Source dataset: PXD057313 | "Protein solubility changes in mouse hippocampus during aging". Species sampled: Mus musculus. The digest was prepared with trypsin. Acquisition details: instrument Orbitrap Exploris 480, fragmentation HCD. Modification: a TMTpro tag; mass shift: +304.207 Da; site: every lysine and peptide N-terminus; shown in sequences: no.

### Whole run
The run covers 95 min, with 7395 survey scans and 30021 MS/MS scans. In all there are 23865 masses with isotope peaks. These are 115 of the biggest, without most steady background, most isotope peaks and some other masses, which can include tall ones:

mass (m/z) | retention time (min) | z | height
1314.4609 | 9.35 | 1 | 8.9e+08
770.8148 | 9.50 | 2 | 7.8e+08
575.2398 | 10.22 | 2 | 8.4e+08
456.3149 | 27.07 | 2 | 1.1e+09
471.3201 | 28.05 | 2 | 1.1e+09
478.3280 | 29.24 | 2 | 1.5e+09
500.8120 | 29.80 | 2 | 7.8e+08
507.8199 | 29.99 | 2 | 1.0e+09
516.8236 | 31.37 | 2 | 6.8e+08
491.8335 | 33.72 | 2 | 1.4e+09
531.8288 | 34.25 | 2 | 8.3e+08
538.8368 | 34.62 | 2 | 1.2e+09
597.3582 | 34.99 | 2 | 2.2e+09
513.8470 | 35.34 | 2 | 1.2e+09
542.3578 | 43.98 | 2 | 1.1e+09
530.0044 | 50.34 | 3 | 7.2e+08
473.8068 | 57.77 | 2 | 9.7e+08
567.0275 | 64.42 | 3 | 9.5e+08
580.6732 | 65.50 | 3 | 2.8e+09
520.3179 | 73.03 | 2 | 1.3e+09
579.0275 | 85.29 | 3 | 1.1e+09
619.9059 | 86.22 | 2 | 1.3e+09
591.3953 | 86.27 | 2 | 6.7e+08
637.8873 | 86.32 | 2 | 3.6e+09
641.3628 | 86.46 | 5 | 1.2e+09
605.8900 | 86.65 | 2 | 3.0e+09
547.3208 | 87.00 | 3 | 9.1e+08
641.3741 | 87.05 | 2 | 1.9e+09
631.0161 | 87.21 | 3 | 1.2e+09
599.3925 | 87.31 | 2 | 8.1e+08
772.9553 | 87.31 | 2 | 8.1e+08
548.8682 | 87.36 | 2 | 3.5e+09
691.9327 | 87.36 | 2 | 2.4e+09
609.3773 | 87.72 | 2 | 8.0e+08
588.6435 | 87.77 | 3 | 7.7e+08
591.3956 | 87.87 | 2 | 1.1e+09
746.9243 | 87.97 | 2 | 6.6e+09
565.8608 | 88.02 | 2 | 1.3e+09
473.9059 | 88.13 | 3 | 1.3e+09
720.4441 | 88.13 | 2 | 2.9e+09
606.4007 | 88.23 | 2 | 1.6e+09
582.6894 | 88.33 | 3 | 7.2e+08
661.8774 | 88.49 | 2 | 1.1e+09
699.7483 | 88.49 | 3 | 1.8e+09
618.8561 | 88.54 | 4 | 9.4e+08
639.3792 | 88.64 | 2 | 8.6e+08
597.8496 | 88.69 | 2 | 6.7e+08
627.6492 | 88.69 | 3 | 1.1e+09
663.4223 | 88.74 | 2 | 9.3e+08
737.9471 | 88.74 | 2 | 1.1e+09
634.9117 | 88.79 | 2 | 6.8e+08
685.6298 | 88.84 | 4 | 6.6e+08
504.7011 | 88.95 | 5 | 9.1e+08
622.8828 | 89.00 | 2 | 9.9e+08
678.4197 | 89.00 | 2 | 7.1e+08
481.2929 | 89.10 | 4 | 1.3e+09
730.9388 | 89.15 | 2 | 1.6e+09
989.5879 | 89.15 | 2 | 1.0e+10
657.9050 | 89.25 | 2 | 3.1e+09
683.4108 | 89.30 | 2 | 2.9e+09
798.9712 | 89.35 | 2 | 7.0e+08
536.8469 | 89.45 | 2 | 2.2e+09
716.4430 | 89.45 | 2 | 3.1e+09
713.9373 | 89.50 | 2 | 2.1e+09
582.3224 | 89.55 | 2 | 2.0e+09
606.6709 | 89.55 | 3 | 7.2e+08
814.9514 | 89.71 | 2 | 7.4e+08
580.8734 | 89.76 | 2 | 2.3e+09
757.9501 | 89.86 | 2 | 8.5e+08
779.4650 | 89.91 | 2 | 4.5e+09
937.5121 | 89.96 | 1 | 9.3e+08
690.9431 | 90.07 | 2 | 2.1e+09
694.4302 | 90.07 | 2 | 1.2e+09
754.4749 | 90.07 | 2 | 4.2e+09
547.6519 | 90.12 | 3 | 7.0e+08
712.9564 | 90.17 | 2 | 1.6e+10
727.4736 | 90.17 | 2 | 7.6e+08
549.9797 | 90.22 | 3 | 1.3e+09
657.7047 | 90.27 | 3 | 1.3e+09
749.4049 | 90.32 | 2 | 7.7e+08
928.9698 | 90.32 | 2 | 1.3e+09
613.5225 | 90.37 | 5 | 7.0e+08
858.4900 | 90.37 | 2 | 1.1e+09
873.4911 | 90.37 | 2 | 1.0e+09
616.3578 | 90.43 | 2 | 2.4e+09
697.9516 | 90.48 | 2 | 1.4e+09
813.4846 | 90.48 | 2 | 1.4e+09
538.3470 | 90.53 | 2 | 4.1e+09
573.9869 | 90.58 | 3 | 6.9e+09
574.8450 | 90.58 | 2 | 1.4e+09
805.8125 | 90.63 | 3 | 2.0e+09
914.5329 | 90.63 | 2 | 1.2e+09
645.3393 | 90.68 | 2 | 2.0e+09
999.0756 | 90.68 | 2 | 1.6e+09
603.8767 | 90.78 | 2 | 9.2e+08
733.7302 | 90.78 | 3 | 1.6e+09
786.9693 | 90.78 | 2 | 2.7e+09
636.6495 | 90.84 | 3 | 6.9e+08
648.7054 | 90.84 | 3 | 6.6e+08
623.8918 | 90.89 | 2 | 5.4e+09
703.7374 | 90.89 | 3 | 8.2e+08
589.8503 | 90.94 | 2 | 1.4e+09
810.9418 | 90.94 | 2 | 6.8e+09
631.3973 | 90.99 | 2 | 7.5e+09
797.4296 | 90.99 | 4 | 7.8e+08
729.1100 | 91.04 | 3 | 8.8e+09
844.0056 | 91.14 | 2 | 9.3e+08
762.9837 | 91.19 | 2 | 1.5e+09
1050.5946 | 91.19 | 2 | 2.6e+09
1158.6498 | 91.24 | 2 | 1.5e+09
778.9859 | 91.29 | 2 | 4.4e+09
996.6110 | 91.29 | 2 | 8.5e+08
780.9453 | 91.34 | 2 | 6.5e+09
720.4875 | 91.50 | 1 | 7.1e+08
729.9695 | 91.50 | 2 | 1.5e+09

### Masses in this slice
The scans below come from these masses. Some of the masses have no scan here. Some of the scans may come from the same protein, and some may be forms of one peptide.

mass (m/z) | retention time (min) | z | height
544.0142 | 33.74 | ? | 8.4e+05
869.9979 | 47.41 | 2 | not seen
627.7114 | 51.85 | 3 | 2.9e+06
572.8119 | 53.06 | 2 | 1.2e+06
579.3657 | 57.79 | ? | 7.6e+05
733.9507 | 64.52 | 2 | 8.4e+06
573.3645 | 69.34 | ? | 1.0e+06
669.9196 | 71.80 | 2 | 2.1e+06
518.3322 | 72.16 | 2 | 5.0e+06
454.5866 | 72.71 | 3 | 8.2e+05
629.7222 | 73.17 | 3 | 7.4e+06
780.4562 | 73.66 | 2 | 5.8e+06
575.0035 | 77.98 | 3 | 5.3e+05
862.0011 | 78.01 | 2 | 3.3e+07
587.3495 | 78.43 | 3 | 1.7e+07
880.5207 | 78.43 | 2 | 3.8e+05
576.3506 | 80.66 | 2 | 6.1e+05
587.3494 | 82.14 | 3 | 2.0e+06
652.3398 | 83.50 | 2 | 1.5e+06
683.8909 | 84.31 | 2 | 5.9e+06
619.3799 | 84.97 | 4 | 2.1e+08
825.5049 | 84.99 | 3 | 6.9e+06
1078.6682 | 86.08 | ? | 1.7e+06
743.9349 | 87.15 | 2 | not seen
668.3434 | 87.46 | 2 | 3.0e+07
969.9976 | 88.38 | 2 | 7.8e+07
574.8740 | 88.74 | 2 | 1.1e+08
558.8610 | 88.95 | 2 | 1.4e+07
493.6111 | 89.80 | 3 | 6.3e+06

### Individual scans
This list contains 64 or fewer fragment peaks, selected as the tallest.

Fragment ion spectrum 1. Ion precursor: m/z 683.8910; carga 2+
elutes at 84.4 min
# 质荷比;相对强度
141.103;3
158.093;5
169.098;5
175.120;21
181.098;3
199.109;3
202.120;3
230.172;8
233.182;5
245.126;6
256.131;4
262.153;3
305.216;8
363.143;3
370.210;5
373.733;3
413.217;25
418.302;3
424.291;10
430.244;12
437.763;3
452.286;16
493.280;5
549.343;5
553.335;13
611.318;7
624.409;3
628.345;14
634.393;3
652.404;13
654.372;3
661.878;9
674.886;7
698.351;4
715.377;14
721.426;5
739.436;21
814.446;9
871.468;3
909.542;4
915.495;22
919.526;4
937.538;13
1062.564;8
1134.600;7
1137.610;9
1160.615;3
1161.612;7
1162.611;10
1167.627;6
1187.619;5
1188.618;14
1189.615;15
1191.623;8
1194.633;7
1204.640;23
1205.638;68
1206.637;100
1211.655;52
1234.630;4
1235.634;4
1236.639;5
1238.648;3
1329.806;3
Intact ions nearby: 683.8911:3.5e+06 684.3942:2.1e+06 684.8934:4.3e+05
Ion assignments: {"y(1)+ +R": 175.120, "y(2)+ +S": 262.153, "y(4)+ +PA": 430.244, "y(6)+ +PT": 628.345, "y(7)+ +S": 715.377, "y(8)+ +V": 814.446, "y(9)+ +T": 915.495, "b(1)+ +F": 452.286, "b(2)+ +T": 553.335, "b(3)+ +V": 652.404, "b(4)+ +S": 739.436, "b(6)+ +PT": 937.538, "y(1)-NH3+": 158.093, "y(2)-NH3+": 245.126, "y(4)-NH3+": 413.217, "y(6)-NH3+": 611.318, "y(7)-NH3+": 698.351, "b(3)-H2O+": 634.393, "b(4)-H2O+": 721.426, "b(6)-H2O+": 919.526, "a(1)+": 424.291, "a(3)+": 624.409, "a(6)+": 909.542, "parent-H2O++": 674.886, "int. PAS": 256.131, "intact tag": 305.216}
Candidate sequences:
1. FTVSPTPASR [0.99]
From: Serine/threonine-protein kinase LMTK1 (Aatk, Q80YE4)

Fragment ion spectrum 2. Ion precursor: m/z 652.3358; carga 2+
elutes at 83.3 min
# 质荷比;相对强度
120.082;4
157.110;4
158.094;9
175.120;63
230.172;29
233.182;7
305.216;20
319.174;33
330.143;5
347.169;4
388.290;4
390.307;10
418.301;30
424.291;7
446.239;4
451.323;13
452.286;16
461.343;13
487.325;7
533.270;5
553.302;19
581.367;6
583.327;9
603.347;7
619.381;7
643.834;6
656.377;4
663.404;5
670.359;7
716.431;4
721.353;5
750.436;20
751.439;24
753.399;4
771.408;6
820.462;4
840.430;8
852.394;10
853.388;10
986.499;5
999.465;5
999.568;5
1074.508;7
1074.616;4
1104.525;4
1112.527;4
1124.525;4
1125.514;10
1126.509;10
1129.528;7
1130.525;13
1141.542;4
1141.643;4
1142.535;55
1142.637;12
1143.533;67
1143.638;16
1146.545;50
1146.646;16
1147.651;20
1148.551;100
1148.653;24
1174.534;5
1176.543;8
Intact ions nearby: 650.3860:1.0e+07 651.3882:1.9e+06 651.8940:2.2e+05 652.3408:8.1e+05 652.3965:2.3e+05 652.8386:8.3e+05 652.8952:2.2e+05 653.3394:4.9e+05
Ion assignments: {"y(1)+ +R": 175.120, "y(3)+ +GD": 347.169, "y(4)+ +V": 446.239, "y(5)+ +S": 533.270, "y(7)+ +ST": 721.353, "y(8)+ +M": 852.394, "b(1)+ +F": 452.286, "b(2)+ +M": 583.327, "b(3)+ +S": 670.359, "b(4)+ +T": 771.408, "y(1)-H2O+": 157.110, "y(1)-NH3+": 158.094, "y(3)-NH3+": 330.143, "b(4)-H2O+": 753.399, "b(5)-H2O+": 840.430, "a(1)+": 424.291, "imm F": 120.082, "intact tag": 305.216}
Candidate sequences:
1. FMSTSVGDR [0.90]
From: Immunoglobulin kappa chain variable 6-17 (Igkv6-17, P01633)

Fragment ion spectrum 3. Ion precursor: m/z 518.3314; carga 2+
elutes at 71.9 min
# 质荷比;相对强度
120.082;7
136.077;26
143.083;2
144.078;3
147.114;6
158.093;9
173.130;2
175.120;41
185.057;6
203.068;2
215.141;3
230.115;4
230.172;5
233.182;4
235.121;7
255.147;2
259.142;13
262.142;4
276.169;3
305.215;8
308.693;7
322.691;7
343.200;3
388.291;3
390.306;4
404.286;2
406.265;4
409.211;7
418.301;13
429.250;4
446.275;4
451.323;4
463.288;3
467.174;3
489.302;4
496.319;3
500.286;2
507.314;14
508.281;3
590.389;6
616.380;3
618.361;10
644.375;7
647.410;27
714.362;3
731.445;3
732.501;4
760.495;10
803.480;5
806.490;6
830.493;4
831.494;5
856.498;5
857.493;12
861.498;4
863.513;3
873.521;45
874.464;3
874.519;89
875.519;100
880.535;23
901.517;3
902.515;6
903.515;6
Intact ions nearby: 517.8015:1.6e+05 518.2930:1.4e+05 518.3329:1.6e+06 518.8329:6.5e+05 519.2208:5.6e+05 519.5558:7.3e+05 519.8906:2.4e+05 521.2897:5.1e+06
Ion assignments: {"y(1)+ +R": 175.120, "y(2)+ +T": 276.169, "y(4)+ +GL": 446.275, "y(6)+ +TA": 618.361, "b(1)+ +L": 418.301, "b(3)+ +TA": 590.389, "b(4)+ +G": 647.410, "b(5)+ +L": 760.495, "y(1)-NH3+": 158.093, "y(2)-NH3+": 259.142, "y(4)-NH3+": 429.250, "y(5)-NH3+": 500.286, "a(1)+": 390.306, "a(5)+": 732.501, "int. TAG": 230.115, "int. TAGL": 343.200, "intact tag": 305.215}
Candidate sequences:
1. LTAGLTR [0.98]
From: Fibronectin (Fn1, P11276)

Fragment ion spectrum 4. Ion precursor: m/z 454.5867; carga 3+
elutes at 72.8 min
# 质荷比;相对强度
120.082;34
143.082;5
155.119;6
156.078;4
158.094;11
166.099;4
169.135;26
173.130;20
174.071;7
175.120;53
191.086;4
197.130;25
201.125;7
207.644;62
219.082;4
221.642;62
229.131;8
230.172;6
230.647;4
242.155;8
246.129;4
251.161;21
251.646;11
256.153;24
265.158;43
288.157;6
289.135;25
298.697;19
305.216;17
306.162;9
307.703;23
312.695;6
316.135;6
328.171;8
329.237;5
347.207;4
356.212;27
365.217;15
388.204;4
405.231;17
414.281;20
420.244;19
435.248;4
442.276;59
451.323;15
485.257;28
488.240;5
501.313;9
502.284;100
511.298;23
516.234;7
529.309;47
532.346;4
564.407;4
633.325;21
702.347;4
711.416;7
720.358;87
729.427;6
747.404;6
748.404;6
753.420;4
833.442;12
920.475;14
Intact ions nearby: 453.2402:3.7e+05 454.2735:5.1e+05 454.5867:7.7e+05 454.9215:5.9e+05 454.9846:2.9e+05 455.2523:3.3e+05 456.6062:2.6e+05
Ion assignments: {"y(1)+ +R": 175.120, "y(2)+ +M": 306.162, "y(3)+ +V": 405.231, "y(4)+ +P": 502.284, "y(4)++": 251.646, "y(5)+ +M": 633.325, "y(6)+ +S": 720.358, "y(7)+ +I": 833.442, "y(8)+ +S": 920.475, "b(1)+ +H": 442.276, "b(1)++": 221.642, "b(2)+ +S": 529.309, "b(2)++": 265.158, "b(4)+ +IS": 729.427, "b(4)++": 365.217, "y(1)-NH3+": 158.094, "y(2)-NH3+": 289.135, "y(3)-NH3+": 388.204, "y(4)-NH3+": 485.257, "y(6)-H2O+": 702.347, "b(2)-H2O+": 511.298, "b(2)-H2O++": 256.153, "b(3)-H2O++": 312.695, "b(4)-H2O+": 711.416, "b(4)-H2O++": 356.212, "a(1)+": 414.281, "a(2)+": 501.313, "int. PV-CO": 169.135, "int. SI-CO": 173.130, "int. SM-CO": 191.086, "int. PV": 197.130, "int. SI": 201.125, "int. SM": 219.082, "int. SIS": 288.157, "int. SMP": 316.135, "int. MPV": 328.171, "intact tag": 305.216}
Candidate sequences:
1. HSISMPVMR [0.99]
From: Tumor protein D54 (Tpd52l2, Q9CYZ2)

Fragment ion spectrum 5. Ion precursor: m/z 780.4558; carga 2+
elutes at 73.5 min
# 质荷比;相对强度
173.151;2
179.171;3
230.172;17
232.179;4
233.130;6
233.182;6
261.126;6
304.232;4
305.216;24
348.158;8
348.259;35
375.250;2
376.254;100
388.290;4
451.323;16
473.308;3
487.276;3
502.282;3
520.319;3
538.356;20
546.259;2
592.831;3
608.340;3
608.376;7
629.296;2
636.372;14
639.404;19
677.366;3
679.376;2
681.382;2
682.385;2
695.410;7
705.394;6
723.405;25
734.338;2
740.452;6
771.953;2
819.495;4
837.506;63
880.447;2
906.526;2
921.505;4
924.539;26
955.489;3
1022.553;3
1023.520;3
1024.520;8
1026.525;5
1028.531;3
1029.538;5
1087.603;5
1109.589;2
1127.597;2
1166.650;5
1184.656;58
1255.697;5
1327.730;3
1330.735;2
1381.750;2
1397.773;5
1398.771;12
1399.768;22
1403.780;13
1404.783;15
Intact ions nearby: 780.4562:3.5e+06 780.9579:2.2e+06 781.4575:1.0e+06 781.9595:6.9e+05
Ion assignments: {"y(1)+ +K": 451.323, "y(2)+ +S": 538.356, "y(3)+ +T": 639.404, "y(4)+ +T": 740.452, "y(5)+ +P": 837.506, "y(6)+ +S": 924.539, "y(7)+ +Y": 1087.603, "y(8)+ +P": 1184.656, "y(8)++": 592.831, "b(1)+ +A": 376.254, "b(2)+ +P": 473.308, "b(3)+ +Y": 636.372, "b(4)+ +S": 723.405, "b(6)+ +PT": 921.505, "b(7)+ +T": 1022.553, "b(8)+ +S": 1109.589, "y(5)-H2O+": 819.495, "y(6)-H2O+": 906.526, "y(8)-H2O+": 1166.650, "b(4)-H2O+": 705.394, "a(1)+": 348.259, "a(3)+": 608.376, "a(4)+": 695.410, "int. PY-CO": 233.130, "int. PY": 261.126, "int. PYS": 348.158, "int. PYSPT": 546.259, "intact tag": 305.216}
Candidate sequences:
1. APYSPTTSK [0.99]
From: Deubiquitinating protein VCPIP1 (Vcpip1, Q8CDG3)

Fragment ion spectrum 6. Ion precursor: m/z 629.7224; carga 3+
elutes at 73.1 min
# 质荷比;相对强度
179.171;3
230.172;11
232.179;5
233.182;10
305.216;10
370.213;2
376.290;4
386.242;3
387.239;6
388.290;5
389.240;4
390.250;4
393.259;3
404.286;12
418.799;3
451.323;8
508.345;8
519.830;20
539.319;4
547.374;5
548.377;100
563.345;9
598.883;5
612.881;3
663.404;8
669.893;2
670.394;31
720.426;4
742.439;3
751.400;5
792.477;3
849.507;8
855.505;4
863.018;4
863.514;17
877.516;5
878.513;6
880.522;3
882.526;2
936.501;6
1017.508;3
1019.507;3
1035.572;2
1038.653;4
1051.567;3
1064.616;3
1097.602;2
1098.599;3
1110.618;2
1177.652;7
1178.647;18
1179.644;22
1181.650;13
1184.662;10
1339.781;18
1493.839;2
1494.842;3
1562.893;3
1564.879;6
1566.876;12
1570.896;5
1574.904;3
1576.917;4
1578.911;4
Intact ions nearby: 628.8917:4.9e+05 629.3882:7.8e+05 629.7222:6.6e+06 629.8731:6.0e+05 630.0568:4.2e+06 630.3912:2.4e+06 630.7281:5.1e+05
Ion assignments: {"y(1)+ +K": 451.323, "y(2)+ +P": 548.377, "y(3)+ +D": 663.404, "y(5)+ +SV": 849.507, "y(7)+ +SD": 1051.567, "y(8)++ +K": 742.439, "b(1)+ +V": 404.286, "b(2)++ +K": 418.799, "b(4)+ +SD": 1038.653, "b(4)++": 519.830, "b(5)++ +S": 563.345, "b(6)++ +V": 612.881, "b(7)+ +D": 1339.781, "b(7)++": 670.394, "a(1)+": 376.290, "intact tag": 305.216}
Candidate sequences:
1. VKSDSVDPK [0.99]
From: GRB2-associated and regulator of MAPK protein (Garem1, Q3UFT3)

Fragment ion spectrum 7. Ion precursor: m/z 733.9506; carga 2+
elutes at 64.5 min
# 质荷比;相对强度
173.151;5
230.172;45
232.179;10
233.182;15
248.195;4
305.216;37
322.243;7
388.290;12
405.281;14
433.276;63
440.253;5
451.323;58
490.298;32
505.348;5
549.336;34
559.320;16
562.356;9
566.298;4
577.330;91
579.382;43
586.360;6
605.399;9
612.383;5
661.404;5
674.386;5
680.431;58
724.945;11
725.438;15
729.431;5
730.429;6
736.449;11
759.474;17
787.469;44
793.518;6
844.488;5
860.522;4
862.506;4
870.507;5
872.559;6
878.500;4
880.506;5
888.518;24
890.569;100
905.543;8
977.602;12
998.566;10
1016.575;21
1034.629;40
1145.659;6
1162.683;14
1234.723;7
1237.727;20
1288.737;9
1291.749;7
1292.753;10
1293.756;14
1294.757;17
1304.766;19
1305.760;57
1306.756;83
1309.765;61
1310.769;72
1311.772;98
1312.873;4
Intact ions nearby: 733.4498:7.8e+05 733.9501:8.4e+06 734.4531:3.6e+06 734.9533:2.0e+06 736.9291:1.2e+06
Ion assignments: {"y(1)+ +K": 451.323, "y(2)+ +Q": 579.382, "y(3)+ +T": 680.431, "y(4)+ +L": 793.518, "y(5)+ +P": 890.569, "y(6)+ +S": 977.602, "y(7)+ +G": 1034.629, "b(1)+ +Q": 433.276, "b(2)+ +G": 490.298, "b(3)+ +S": 577.330, "b(4)+ +P": 674.386, "b(5)+ +L": 787.469, "b(6)+ +T": 888.518, "b(7)+ +Q": 1016.575, "y(2)-NH3+": 562.356, "y(5)-H2O+": 872.559, "b(3)-H2O+": 559.320, "b(6)-H2O+": 870.507, "b(7)-H2O+": 998.566, "a(1)+": 405.281, "a(3)+": 549.336, "a(5)+": 759.474, "a(6)+": 860.522, "parent-H2O++": 724.945, "parent-NH3++": 725.438, "int. PLTQ": 440.253, "intact tag": 305.216}
Candidate sequences:
1. QGSPLTQK [0.99]
From: Spastin (Spast, Q9QYY8)

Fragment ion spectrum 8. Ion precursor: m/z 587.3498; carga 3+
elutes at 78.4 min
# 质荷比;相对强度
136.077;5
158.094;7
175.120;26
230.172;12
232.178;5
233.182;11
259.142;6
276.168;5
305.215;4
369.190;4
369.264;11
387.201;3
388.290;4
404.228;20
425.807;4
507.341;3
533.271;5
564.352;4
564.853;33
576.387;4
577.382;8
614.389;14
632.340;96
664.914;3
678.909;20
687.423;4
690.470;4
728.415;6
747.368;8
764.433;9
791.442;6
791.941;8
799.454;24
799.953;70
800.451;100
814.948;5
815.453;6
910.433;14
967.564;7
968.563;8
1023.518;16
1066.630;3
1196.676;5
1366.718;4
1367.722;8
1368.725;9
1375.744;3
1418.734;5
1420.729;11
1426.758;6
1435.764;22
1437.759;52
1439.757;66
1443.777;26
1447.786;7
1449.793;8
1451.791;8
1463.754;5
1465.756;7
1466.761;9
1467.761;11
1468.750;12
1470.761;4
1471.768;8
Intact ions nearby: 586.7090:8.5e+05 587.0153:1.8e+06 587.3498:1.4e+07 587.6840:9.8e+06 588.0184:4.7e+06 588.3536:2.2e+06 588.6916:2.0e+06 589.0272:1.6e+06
Ion assignments: {"y(1)+ +R": 175.120, "y(2)+ +T": 276.168, "y(3)+ +Q": 404.228, "y(4)+ +E": 533.271, "y(5)+ +V": 632.340, "y(6)+ +D": 747.368, "y(7)+ +Y": 910.433, "y(8)+ +I": 1023.518, "b(1)++ +K": 369.264, "b(2)++ +I": 425.807, "b(3)++ +Y": 507.341, "b(4)++ +D": 564.853, "b(5)++ +V": 614.389, "b(6)++ +E": 678.909, "y(1)-NH3+": 158.094, "y(2)-NH3+": 259.142, "y(3)-NH3+": 387.201, "imm Y": 136.077, "intact tag": 305.215}
Candidate sequences:
1. KIYDVEQTR [0.99]
From: Ras GTPase-activating-like protein IQGAP2 (Iqgap2, Q3UQ44)

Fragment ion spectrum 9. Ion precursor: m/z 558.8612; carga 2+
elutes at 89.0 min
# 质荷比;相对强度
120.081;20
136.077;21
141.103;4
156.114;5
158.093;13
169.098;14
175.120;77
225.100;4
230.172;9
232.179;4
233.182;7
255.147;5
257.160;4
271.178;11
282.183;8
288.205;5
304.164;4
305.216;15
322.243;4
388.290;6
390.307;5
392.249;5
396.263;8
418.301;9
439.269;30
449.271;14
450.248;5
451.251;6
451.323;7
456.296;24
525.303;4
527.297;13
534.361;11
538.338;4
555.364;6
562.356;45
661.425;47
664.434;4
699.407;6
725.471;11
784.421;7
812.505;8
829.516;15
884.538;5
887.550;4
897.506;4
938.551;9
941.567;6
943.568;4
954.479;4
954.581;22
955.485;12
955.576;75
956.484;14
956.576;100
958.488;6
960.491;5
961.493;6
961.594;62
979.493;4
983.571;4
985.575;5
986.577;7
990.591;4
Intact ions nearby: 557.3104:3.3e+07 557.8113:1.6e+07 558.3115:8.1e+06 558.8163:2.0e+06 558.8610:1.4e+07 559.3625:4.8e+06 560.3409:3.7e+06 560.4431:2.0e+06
Ion assignments: {"y(1)+ +R": 175.120, "y(2)+ +L": 288.205, "y(4)+ +PA": 456.296, "y(5)+ +V": 555.364, "y(7)+ +GI": 725.471, "b(1)+ +S": 392.249, "b(2)+ +G": 449.271, "b(3)+ +I": 562.356, "b(4)+ +V": 661.425, "b(6)+ +PA": 829.516, "y(1)-NH3+": 158.093, "y(2)-NH3+": 271.178, "y(4)-NH3+": 439.269, "y(5)-NH3+": 538.338, "a(3)+": 534.361, "int. PAL": 282.183, "intact tag": 305.216}
Candidate sequences:
1. SGIVPALR [0.99]
From: Serine/threonine-protein kinase LMTK1 (Aatk, Q80YE4)

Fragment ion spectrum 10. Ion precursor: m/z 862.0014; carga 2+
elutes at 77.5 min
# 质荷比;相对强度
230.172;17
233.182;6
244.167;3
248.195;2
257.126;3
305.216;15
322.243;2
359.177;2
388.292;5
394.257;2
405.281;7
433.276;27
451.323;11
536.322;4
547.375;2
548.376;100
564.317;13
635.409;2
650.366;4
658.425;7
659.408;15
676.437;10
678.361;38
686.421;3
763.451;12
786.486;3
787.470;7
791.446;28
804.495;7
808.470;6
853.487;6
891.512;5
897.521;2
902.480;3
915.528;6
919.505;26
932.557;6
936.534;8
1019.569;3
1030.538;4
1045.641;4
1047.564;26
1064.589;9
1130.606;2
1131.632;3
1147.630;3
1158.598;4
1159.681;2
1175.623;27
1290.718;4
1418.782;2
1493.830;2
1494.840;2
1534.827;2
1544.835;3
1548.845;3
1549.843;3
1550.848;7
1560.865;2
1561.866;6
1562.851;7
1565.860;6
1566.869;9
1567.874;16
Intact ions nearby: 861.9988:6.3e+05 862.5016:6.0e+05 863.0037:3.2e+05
Ion assignments: {"y(1)+ +K": 451.323, "y(2)+ +P": 548.376, "y(3)+ +Q": 676.437, "y(4)+ +Q": 804.495, "y(5)+ +Q": 932.557, "y(6)+ +L": 1045.641, "y(7)+ +N": 1159.681, "y(8)+ +M": 1290.718, "b(1)+ +Q": 433.276, "b(2)+ +M": 564.317, "b(3)+ +N": 678.361, "b(4)+ +L": 791.446, "b(5)+ +Q": 919.505, "b(6)+ +Q": 1047.564, "b(7)+ +Q": 1175.623, "y(3)-H2O+": 658.425, "y(3)-NH3+": 659.408, "y(4)-H2O+": 786.486, "y(4)-NH3+": 787.470, "y(5)-NH3+": 915.528, "b(5)-NH3+": 902.480, "b(6)-NH3+": 1030.538, "b(7)-NH3+": 1158.598, "a(1)+": 405.281, "a(2)+": 536.322, "a(3)+": 650.366, "a(4)+": 763.451, "a(5)+": 891.512, "a(6)+": 1019.569, "a(7)+": 1147.630, "parent-NH3++": 853.487, "int. QQ": 257.126, "int. MNL": 359.177, "intact tag": 305.216}
Candidate sequences:
1. QMNLQQQPK [0.99]
From: Serine/threonine-protein kinase PAK 1 (Pak1, O88643) (or a close relative)

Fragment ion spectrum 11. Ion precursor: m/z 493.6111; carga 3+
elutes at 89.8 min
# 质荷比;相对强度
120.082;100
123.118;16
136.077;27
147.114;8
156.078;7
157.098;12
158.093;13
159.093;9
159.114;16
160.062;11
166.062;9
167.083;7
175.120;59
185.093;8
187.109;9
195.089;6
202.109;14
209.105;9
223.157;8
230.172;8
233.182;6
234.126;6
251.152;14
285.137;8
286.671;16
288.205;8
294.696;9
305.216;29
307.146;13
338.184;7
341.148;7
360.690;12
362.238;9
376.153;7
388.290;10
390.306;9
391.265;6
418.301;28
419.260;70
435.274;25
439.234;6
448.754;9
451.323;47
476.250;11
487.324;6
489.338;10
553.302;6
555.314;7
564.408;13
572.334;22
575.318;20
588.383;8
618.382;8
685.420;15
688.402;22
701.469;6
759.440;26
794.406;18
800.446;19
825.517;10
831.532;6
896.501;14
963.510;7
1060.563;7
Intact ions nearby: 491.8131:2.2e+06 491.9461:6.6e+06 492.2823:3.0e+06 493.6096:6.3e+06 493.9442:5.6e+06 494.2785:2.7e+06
Ion assignments: {"y(1)+ +R": 175.120, "y(2)+ +I": 288.205, "y(3)+ +F": 435.274, "y(4)+ +H": 572.334, "y(4)++": 286.671, "y(5)+ +L": 685.420, "y(6)+ +D": 800.446, "y(7)+ +Y": 963.510, "y(8)+ +P": 1060.563, "b(1)+ +N": 419.260, "b(4)+ +PYD": 794.406, "y(1)-NH3+": 158.093, "a(1)+": 391.265, "int. LH-CO": 223.157, "int. LH": 251.152, "int. HF": 285.137, "int. PYD": 376.153, "imm F": 120.082, "imm Y": 136.077, "intact tag": 305.216}
Candidate sequences:
1. NPYDLHFIR [0.99]
From: GRB2-associated and regulator of MAPK protein (Garem1, Q3UFT3)

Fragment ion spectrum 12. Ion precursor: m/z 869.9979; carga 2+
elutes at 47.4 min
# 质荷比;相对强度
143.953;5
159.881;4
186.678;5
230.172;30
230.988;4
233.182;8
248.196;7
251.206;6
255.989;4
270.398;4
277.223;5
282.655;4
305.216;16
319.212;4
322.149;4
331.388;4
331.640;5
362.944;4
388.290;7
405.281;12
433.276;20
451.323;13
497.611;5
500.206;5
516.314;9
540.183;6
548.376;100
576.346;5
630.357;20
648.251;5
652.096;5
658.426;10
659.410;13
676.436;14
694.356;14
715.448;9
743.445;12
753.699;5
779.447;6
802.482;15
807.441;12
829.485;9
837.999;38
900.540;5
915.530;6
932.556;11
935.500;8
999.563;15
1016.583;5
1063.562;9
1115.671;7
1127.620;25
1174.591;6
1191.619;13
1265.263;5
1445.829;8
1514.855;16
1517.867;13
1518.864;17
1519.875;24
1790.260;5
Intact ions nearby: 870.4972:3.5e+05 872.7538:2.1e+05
Relative to scan 10, this peptide measures about 15.99 Da heavier. Shared peaks include that scan's b(1)+, y(1)+, y(2)+, y(3)+ and y(5)+. Shifted by that mass: that scan's b(3)+ to 694.356, b(4)+ to 807.441, b(5)+ to 935.500, b(6)+ to 1063.562, b(7)+ to 1191.619.
Ion assignments: {"y(1)+ +K": 451.323, "y(2)+ +P": 548.376, "y(3)+ +Q": 676.436, "y(5)+ +QQ": 932.556, "b(1)+ +Q": 433.276, "b(3)+ +M(ox)N": 694.356, "b(4)+ +L": 807.441, "b(5)+ +Q": 935.500, "b(6)+ +Q": 1063.562, "b(7)+ +Q": 1191.619, "y(3)-H2O+": 658.426, "y(3)-NH3+": 659.410, "y(5)-NH3+": 915.530, "b(2)-CH4SO+": 516.314, "b(3)-CH4SO+": 630.357, "b(4)-CH4SO+": 743.445, "b(6)-CH4SO+": 999.563, "b(7)-CH4SO+": 1127.620, "b(7)-NH3+": 1174.591, "a(1)+": 405.281, "a(4)+": 779.447, "parent-CH4SO++": 837.999, "intact tag": 305.216}
Candidate sequences:
1. QM(ox)NLQQQPK [0.99]
From: Serine/threonine-protein kinase PAK 1 (Pak1, O88643) (or a close relative)

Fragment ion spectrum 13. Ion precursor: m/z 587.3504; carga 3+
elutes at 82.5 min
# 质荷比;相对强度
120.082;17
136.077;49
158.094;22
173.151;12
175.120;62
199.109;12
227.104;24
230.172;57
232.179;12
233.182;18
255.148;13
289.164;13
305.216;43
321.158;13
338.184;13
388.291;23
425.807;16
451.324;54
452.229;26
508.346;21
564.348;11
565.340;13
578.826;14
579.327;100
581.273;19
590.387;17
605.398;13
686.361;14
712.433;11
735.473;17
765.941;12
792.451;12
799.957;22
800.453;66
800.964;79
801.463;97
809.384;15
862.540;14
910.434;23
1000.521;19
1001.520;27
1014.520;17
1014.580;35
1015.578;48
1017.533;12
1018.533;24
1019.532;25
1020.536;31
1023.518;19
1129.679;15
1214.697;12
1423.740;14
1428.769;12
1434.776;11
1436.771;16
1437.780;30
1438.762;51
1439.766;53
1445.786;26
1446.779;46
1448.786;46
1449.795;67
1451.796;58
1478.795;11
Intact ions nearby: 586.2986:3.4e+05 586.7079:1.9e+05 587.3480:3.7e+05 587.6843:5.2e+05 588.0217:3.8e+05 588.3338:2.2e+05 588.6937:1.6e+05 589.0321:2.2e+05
Ion assignments: {"y(1)+ +R": 175.120, "y(2)+ +Y": 338.184, "y(3)+ +N": 452.229, "y(4)+ +E": 581.273, "y(6)+ +VE": 809.384, "y(7)+ +T": 910.434, "y(8)+ +L": 1023.518, "b(2)++ +KL": 425.807, "b(5)++ +TVE": 590.387, "y(1)-NH3+": 158.094, "y(2)-NH3+": 321.158, "imm Y": 136.077, "intact tag": 305.216}
Candidate sequences:
1. KLTVEENYR [0.99]
From: Melanoma inhibitory activity protein 2 (Mia2, Q91ZV0)

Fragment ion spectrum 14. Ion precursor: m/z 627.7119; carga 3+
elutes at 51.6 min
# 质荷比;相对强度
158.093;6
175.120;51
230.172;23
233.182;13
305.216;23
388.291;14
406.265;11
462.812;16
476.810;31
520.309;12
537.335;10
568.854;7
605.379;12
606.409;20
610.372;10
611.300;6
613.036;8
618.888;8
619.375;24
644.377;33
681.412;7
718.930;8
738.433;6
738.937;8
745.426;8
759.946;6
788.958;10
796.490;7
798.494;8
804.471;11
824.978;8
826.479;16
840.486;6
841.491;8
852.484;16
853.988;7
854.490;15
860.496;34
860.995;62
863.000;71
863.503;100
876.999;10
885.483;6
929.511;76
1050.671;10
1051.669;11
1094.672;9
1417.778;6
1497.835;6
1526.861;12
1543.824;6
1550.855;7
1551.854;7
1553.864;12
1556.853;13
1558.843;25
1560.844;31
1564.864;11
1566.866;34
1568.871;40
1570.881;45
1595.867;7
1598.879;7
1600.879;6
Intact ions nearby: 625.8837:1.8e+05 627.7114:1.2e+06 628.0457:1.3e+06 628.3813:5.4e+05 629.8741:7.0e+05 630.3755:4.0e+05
Ion assignments: {"y(1)+ +R": 175.120, "y(6)+": 644.377, "y(7)+ +T": 745.426, "y(9)+ +PS": 929.511, "y(10)++ +K": 681.412, "y(11)++ +N": 738.433, "b(1)+ +T": 406.265, "b(2)+ +N": 520.309, "b(3)++ +K": 476.810, "b(5)++ +PS": 568.854, "b(6)++ +T": 619.375, "b(10)++": 804.471, "y(1)-NH3+": 158.093, "b(6)-H2O++": 610.372, "b(9)-H2O++": 759.946, "intact tag": 305.216, "y(11)++ M+1": 738.937}
Candidate sequences:
1. TNKPSTPTTAVR [0.99]
From: Spastin (Spast, Q9QYY8)

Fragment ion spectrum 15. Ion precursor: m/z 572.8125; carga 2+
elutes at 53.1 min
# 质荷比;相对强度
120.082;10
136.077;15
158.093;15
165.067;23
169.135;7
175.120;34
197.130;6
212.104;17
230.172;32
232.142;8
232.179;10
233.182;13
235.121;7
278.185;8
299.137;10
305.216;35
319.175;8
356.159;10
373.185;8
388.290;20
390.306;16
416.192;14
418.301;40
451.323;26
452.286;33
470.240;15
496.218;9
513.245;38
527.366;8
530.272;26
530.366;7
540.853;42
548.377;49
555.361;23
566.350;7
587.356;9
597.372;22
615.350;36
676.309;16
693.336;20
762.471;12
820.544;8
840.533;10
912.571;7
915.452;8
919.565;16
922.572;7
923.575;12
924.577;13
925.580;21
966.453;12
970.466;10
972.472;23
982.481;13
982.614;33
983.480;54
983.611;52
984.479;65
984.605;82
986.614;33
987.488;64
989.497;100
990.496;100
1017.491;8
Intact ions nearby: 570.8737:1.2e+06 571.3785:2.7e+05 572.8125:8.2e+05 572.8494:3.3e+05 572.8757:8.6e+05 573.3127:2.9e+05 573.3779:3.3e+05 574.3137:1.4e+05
Ion assignments: {"y(1)+ +R": 175.120, "y(2)+ +G": 232.142, "y(3)+ +S": 319.175, "y(5)+ +PN": 530.272, "y(6)+ +Y": 693.336, "b(1)+ +F": 452.286, "b(2)+ +Y": 615.350, "y(1)-NH3+": 158.093, "y(4)-NH3+": 416.192, "y(5)-NH3+": 513.245, "y(6)-NH3+": 676.309, "a(2)+": 587.356, "imm F": 120.082, "imm Y": 136.077, "intact tag": 305.216}
Candidate sequences:
1. FYPNSGR [0.99]
From: Melanoma inhibitory activity protein 2 (Mia2, Q91ZV0)

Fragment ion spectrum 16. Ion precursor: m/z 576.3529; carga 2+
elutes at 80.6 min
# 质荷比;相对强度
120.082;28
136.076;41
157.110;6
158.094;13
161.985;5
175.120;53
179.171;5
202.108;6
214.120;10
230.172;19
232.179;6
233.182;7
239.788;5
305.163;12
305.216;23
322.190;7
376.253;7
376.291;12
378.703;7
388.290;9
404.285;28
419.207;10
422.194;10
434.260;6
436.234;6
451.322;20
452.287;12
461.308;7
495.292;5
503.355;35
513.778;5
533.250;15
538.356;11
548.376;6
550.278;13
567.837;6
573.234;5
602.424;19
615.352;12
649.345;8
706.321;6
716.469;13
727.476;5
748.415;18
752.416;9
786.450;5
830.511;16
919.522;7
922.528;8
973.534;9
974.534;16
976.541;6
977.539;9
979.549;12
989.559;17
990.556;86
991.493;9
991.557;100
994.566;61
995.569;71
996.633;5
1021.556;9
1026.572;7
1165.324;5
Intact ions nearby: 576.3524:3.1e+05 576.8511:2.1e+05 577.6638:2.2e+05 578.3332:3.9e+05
Ion assignments: {"y(1)+ +R": 175.120, "y(2)+ +F": 322.190, "y(3)+ +N": 436.234, "y(4)+ +N": 550.278, "y(5)+ +V": 649.345, "y(6)+ +V": 748.415, "b(1)+ +V": 404.285, "b(2)+ +V": 503.355, "b(3)+ +V": 602.424, "b(4)+ +N": 716.469, "b(5)+ +N": 830.511, "y(1)-H2O+": 157.110, "y(1)-NH3+": 158.094, "y(2)-NH3+": 305.163, "y(3)-NH3+": 419.207, "y(4)-NH3+": 533.250, "a(1)+": 376.291, "parent-NH3++": 567.837, "imm F": 120.082, "intact tag": 305.216}
Candidate sequences:
1. VVVNNFR [0.99]
From: Melanoma-associated antigen E1 (Magee1, Q6PCZ4)

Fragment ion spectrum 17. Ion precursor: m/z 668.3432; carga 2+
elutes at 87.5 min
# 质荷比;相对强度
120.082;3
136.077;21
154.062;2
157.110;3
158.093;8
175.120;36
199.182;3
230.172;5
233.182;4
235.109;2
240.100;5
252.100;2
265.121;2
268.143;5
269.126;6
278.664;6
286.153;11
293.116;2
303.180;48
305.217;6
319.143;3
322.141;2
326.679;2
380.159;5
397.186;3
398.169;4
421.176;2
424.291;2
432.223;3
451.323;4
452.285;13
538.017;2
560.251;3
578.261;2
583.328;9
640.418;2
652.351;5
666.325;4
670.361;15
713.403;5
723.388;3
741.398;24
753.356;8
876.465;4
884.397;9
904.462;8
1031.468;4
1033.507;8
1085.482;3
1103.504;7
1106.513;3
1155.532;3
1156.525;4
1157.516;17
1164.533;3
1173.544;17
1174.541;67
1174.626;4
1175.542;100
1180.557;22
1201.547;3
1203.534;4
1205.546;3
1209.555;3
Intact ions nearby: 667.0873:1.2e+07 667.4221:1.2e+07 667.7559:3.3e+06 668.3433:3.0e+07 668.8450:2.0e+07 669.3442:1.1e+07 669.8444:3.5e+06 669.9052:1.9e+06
Ion assignments: {"y(1)+ +R": 175.120, "y(2)+ +Q": 303.180, "y(3)+ +E": 432.223, "y(5)+ +AY": 666.325, "y(6)+ +S": 753.356, "y(7)+ +M": 884.397, "b(1)+ +F": 452.285, "b(2)+ +M": 583.328, "b(3)+ +S": 670.361, "b(4)+ +A": 741.398, "b(5)+ +Y": 904.462, "b(6)+ +E": 1033.507, "y(1)-H2O+": 157.110, "y(1)-NH3+": 158.093, "y(2)-NH3+": 286.153, "y(4)-NH3+": 578.261, "b(3)-H2O+": 652.351, "b(4)-H2O+": 723.388, "a(1)+": 424.291, "a(4)+": 713.403, "a(5)+": 876.465, "int. AY": 235.109, "int. YE-CO": 265.121, "int. YE": 293.116, "int. SAY": 322.141, "int. YEQ": 421.176, "imm F": 120.082, "imm Y": 136.077, "intact tag": 305.217}
Candidate sequences:
1. FMSAYEQR [0.99]
From: Splicing factor 3A subunit 2 (Sf3a2, Q62203)

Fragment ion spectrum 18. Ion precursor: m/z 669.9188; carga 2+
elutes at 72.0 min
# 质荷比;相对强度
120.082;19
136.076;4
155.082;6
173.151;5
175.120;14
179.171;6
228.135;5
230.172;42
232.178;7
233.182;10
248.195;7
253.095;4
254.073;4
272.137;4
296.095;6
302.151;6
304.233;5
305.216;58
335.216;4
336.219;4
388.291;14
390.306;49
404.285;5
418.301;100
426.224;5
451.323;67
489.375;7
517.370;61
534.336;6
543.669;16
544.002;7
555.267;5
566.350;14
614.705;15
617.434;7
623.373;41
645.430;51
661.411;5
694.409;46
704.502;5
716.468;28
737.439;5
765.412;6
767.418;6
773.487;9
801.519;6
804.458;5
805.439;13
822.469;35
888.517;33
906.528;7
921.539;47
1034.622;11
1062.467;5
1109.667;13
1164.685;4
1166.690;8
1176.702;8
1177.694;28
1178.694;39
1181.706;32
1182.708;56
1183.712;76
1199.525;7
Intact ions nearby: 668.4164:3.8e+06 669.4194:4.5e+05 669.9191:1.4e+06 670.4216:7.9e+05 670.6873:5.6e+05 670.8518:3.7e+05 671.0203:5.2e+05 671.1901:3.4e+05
Ion assignments: {"y(1)+ +K": 451.323, "y(2)+ +D": 566.350, "y(3)+ +G": 623.373, "y(4)+ +A": 694.409, "y(5)+ +Q": 822.469, "y(6)+ +V": 921.539, "b(1)+ +I": 418.301, "b(2)+ +V": 517.370, "b(3)+ +Q": 645.430, "b(4)+ +A": 716.468, "b(5)+ +G": 773.487, "b(6)+ +D": 888.517, "y(5)-H2O+": 804.458, "y(5)-NH3+": 805.439, "a(1)+": 390.306, "a(2)+": 489.375, "a(3)+": 617.434, "parent-NH3++": 661.411, "int. VQ": 228.135, "intact tag": 305.216}
Candidate sequences:
1. IVQAGDK [0.99]
From: Mitochondrial adenyl nucleotide antiporter SLC25A25 (Slc25a25, A2ASZ8)

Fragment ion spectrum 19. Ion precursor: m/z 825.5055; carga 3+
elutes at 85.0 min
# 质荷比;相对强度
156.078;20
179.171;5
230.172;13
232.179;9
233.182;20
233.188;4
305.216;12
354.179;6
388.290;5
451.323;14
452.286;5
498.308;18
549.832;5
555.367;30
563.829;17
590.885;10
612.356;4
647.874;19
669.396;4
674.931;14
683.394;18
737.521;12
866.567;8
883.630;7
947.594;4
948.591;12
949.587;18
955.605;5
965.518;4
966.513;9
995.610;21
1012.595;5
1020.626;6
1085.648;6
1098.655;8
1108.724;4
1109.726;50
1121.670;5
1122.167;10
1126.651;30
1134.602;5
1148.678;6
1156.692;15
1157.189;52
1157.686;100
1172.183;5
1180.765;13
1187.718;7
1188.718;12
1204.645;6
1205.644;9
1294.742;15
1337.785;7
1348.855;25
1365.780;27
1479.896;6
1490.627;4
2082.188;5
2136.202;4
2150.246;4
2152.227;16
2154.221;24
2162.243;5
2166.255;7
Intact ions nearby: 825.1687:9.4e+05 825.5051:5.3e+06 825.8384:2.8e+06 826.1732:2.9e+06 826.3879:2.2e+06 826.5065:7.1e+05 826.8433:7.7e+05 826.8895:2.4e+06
Ion assignments: {"y(1)+ +K": 451.323, "y(2)+ +K": 883.630, "y(4)+ +PE": 1109.726, "y(4)++": 555.367, "y(5)+ +A": 1180.765, "y(5)++": 590.885, "y(7)+ +PA": 1348.855, "y(7)++": 674.931, "y(8)+ +M": 1479.896, "b(1)+ +K": 737.521, "b(2)+ +E": 866.567, "b(3)+ +E": 995.610, "b(3)++": 498.308, "b(4)+ +M": 1126.651, "b(4)++": 563.829, "b(5)++ +P": 612.356, "b(6)+ +A": 1294.742, "b(6)++": 647.874, "b(7)+ +A": 1365.780, "b(7)++": 683.394, "b(10)++ +PEK": 1012.595, "a(4)+": 1098.655, "a(7)+": 1337.785, "intact tag": 305.216}
Candidate sequences:
1. KEEMPAAPEKK [0.99]
From: Neurofilament heavy polypeptide (Nefh, P19246)

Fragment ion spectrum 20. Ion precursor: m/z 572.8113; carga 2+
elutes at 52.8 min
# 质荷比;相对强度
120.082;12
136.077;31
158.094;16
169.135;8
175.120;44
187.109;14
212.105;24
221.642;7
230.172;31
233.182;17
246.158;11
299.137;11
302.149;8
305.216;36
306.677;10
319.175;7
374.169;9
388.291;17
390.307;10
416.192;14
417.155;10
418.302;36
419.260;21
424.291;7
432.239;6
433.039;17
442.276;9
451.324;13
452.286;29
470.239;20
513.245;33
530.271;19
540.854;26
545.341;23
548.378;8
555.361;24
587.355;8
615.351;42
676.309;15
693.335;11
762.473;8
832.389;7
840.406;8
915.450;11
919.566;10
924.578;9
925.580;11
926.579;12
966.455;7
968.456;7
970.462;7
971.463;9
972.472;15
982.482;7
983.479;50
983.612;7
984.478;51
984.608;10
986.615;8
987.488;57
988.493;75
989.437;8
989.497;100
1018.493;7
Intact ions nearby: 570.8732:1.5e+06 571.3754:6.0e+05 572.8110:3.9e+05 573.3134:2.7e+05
Same precursor as scan 15 and at about the same time. The peaks in common include scan 15's b(1)+, b(2)+, y(1)+, y(3)+, y(5)+ and y(6)+.
Ion assignments: {"y(1)+ +R": 175.120, "y(3)+ +SG": 319.175, "y(5)+ +PN": 530.271, "y(6)+ +Y": 693.335, "b(1)+ +F": 452.286, "b(2)+ +Y": 615.351, "y(1)-NH3+": 158.094, "y(3)-NH3+": 302.149, "y(4)-NH3+": 416.192, "y(5)-NH3+": 513.245, "y(6)-NH3+": 676.309, "a(1)+": 424.291, "a(2)+": 587.355, "int. PNS": 299.137, "imm F": 120.082, "imm Y": 136.077, "intact tag": 305.216}
Candidate sequences:
1. FYPNSGR [0.90]
From: Melanoma inhibitory activity protein 2 (Mia2, Q91ZV0)

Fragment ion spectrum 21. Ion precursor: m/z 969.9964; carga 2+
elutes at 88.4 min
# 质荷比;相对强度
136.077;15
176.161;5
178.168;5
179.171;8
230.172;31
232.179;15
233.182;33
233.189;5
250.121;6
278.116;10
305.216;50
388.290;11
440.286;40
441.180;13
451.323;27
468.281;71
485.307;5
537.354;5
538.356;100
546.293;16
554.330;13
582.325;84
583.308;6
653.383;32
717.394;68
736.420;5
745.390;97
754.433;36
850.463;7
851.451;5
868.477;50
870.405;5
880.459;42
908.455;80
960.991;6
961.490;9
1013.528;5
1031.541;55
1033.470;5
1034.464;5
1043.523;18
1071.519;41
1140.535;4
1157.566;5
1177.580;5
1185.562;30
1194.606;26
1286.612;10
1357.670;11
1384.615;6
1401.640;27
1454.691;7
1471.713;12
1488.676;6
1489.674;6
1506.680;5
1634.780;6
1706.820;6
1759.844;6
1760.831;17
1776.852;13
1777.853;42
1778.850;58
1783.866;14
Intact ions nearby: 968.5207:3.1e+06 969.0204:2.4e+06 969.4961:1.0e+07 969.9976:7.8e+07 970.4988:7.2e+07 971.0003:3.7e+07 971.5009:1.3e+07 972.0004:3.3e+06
Ion assignments: {"y(1)+ +K": 451.323, "y(2)+ +S": 538.356, "y(3)+ +D": 653.383, "y(4)+ +T": 754.433, "y(5)+ +N": 868.477, "y(6)+ +Y": 1031.541, "y(7)+ +Y": 1194.606, "y(8)+ +Y": 1357.670, "y(9)+ +N": 1471.713, "b(1)+ +Y": 468.281, "b(2)+ +N": 582.325, "b(3)+ +Y": 745.390, "b(4)+ +Y": 908.455, "b(5)+ +Y": 1071.519, "b(6)+ +N": 1185.562, "b(7)+ +T": 1286.612, "b(8)+ +D": 1401.640, "b(9)+ +S": 1488.676, "y(4)-H2O+": 736.420, "y(5)-H2O+": 850.463, "y(5)-NH3+": 851.451, "y(6)-H2O+": 1013.528, "y(7)-NH3+": 1177.580, "y(9)-NH3+": 1454.691, "b(8)-NH3+": 1384.615, "a(1)+": 440.286, "a(2)+": 554.330, "a(3)+": 717.394, "a(4)+": 880.459, "a(5)+": 1043.523, "a(6)+": 1157.566, "parent-H2O++": 960.991, "parent-NH3++": 961.490, "int. NY-CO": 250.121, "int. NY": 278.116, "int. NYY": 441.180, "imm Y": 136.077, "intact tag": 305.216, "b(9)+ M+1": 1489.674}
Candidate sequences:
1. YNYYYNTDSK [0.99]
From: Ras GTPase-activating-like protein IQGAP2 (Iqgap2, Q3UQ44)

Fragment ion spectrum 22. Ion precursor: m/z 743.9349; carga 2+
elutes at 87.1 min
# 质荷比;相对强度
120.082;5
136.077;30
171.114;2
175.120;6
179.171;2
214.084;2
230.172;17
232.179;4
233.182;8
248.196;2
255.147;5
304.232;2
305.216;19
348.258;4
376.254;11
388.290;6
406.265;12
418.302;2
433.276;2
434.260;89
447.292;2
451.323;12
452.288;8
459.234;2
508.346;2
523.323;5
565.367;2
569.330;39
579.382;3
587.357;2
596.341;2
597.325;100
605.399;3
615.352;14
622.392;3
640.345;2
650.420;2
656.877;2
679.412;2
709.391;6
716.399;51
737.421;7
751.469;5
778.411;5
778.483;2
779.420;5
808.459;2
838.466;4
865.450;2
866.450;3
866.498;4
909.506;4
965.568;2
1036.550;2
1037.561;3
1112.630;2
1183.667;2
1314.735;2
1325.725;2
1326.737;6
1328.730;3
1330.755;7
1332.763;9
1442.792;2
Ion assignments: {"y(1)+ +K": 451.323, "y(2)+ +N": 565.367, "y(3)+ +N": 679.412, "y(4)+ +V": 778.483, "b(1)+ +A": 376.254, "b(2)+ +A": 447.292, "b(4)+ +FD": 709.391, "b(5)+ +V": 808.459, "b(7)+ +NN": 1036.550, "a(1)+": 348.258, "imm F": 120.082, "intact tag": 305.216}
Candidate sequences:
1. AAFDVNNK [0.85]
2. AVFDANNK [0.05]
The fragments do not clearly separate these candidates.
From: Breakpoint cluster region protein (Bcr, Q6PAJ1)

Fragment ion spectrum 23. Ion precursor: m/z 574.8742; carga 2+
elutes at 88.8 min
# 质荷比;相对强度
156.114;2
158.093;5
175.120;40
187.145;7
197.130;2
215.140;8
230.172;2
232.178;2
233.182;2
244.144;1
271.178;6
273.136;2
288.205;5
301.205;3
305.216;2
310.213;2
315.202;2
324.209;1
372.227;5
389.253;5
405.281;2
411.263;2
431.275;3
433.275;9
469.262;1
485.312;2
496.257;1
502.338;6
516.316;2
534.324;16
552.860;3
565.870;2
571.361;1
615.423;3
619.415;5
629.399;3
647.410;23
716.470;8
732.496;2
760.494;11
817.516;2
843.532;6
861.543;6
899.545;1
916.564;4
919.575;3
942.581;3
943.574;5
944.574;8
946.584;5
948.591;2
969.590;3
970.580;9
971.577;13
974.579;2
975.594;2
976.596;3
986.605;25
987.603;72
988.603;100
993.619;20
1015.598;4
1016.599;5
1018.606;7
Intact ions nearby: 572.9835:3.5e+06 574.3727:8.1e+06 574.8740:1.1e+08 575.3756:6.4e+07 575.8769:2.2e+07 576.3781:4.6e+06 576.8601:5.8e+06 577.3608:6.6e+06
Ion assignments: {"y(1)+ +R": 175.120, "y(2)+ +L": 288.205, "y(3)+ +T": 389.253, "y(4)+ +I": 502.338, "y(5)+ +I": 615.423, "y(6)+ +T": 716.470, "b(1)+ +Q": 433.275, "b(2)+ +T": 534.324, "b(3)+ +I": 647.410, "b(4)+ +I": 760.494, "b(5)+ +T": 861.543, "y(1)-NH3+": 158.093, "y(2)-NH3+": 271.178, "y(3)-NH3+": 372.227, "y(4)-NH3+": 485.312, "b(2)-H2O+": 516.316, "b(3)-H2O+": 629.399, "b(5)-H2O+": 843.532, "a(1)+": 405.281, "a(3)+": 619.415, "a(4)+": 732.496, "parent-H2O++": 565.870, "intact tag": 305.216}
Candidate sequences:
1. QTIITLR [0.99]
From: Ras GTPase-activating-like protein IQGAP2 (Iqgap2, Q3UQ44)

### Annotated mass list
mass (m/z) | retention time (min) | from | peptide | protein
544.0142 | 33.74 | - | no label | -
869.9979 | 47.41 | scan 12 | QM(ox)NLQQQPK | Pak1 (or a close relative)
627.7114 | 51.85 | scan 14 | TNKPSTPTTAVR | Spast
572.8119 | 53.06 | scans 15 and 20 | FYPNSGR | Mia2
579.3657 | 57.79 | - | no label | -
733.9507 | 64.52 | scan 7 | QGSPLTQK | Spast
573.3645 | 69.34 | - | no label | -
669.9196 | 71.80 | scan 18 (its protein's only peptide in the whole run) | IVQAGDK | Slc25a25 (rests on one peptide)
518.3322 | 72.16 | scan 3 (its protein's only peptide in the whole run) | LTAGLTR | Fn1 (rests on one peptide)
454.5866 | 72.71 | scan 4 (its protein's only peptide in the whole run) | HSISMPVMR | Tpd52l2 (rests on one peptide)
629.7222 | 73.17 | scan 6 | VKSDSVDPK | Garem1
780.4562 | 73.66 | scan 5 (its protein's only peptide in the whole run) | APYSPTTSK | Vcpip1 (rests on one peptide)
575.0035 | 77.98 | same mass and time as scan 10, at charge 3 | QMNLQQQPK | Pak1 (or a close relative)
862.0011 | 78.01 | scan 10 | QMNLQQQPK | Pak1 (or a close relative)
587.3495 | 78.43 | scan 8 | KIYDVEQTR | Iqgap2
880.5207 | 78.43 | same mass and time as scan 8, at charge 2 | KIYDVEQTR | Iqgap2
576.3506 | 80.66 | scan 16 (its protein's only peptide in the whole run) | VVVNNFR | Magee1 (rests on one peptide)
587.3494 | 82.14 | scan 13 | KLTVEENYR | Mia2
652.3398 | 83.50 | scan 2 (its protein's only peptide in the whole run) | FMSTSVGDR | Igkv6-17 (rests on one peptide)
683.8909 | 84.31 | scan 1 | FTVSPTPASR | Aatk
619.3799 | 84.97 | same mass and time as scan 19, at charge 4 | KEEMPAAPEKK | Nefh
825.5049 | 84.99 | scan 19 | KEEMPAAPEKK | Nefh
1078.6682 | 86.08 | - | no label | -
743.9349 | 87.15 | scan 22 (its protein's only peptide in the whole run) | AAFDVNNK | Bcr (rests on one peptide)
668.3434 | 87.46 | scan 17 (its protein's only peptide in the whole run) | FMSAYEQR | Sf3a2 (rests on one peptide)
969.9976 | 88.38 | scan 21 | YNYYYNTDSK | Iqgap2
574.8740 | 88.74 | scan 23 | QTIITLR | Iqgap2
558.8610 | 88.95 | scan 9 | SGIVPALR | Aatk
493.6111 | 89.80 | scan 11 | NPYDLHFIR | Garem1

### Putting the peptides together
- Scans 1 and 9: 2 peptides of Serine/threonine-protein kinase LMTK1 (Aatk, Q80YE4). These scans cover residues 888-895 and 1328-1337 of its 1365 residues.
- Scans 6 and 11: 2 peptides of GRB2-associated and regulator of MAPK protein (Garem1, Q3UFT3). These scans cover residues 258-266 and 600-608 of its 876 residues.
- Scans 7 and 14: 2 peptides of Spastin (Spast, Q9QYY8). These scans cover residues 296-307 and 523-530 of its 614 residues.
- Scans 8, 21 and 23: 3 peptides of Ras GTPase-activating-like protein IQGAP2 (Iqgap2, Q3UQ44). These scans cover residues 91-99, 232-238 and 609-618 of its 1575 residues.
- Scans 13, 15 and 20: 2 peptides of Melanoma inhibitory activity protein 2 (Mia2, Q91ZV0). These scans cover residues 994-1002 and 1220-1226 of its 1396 residues.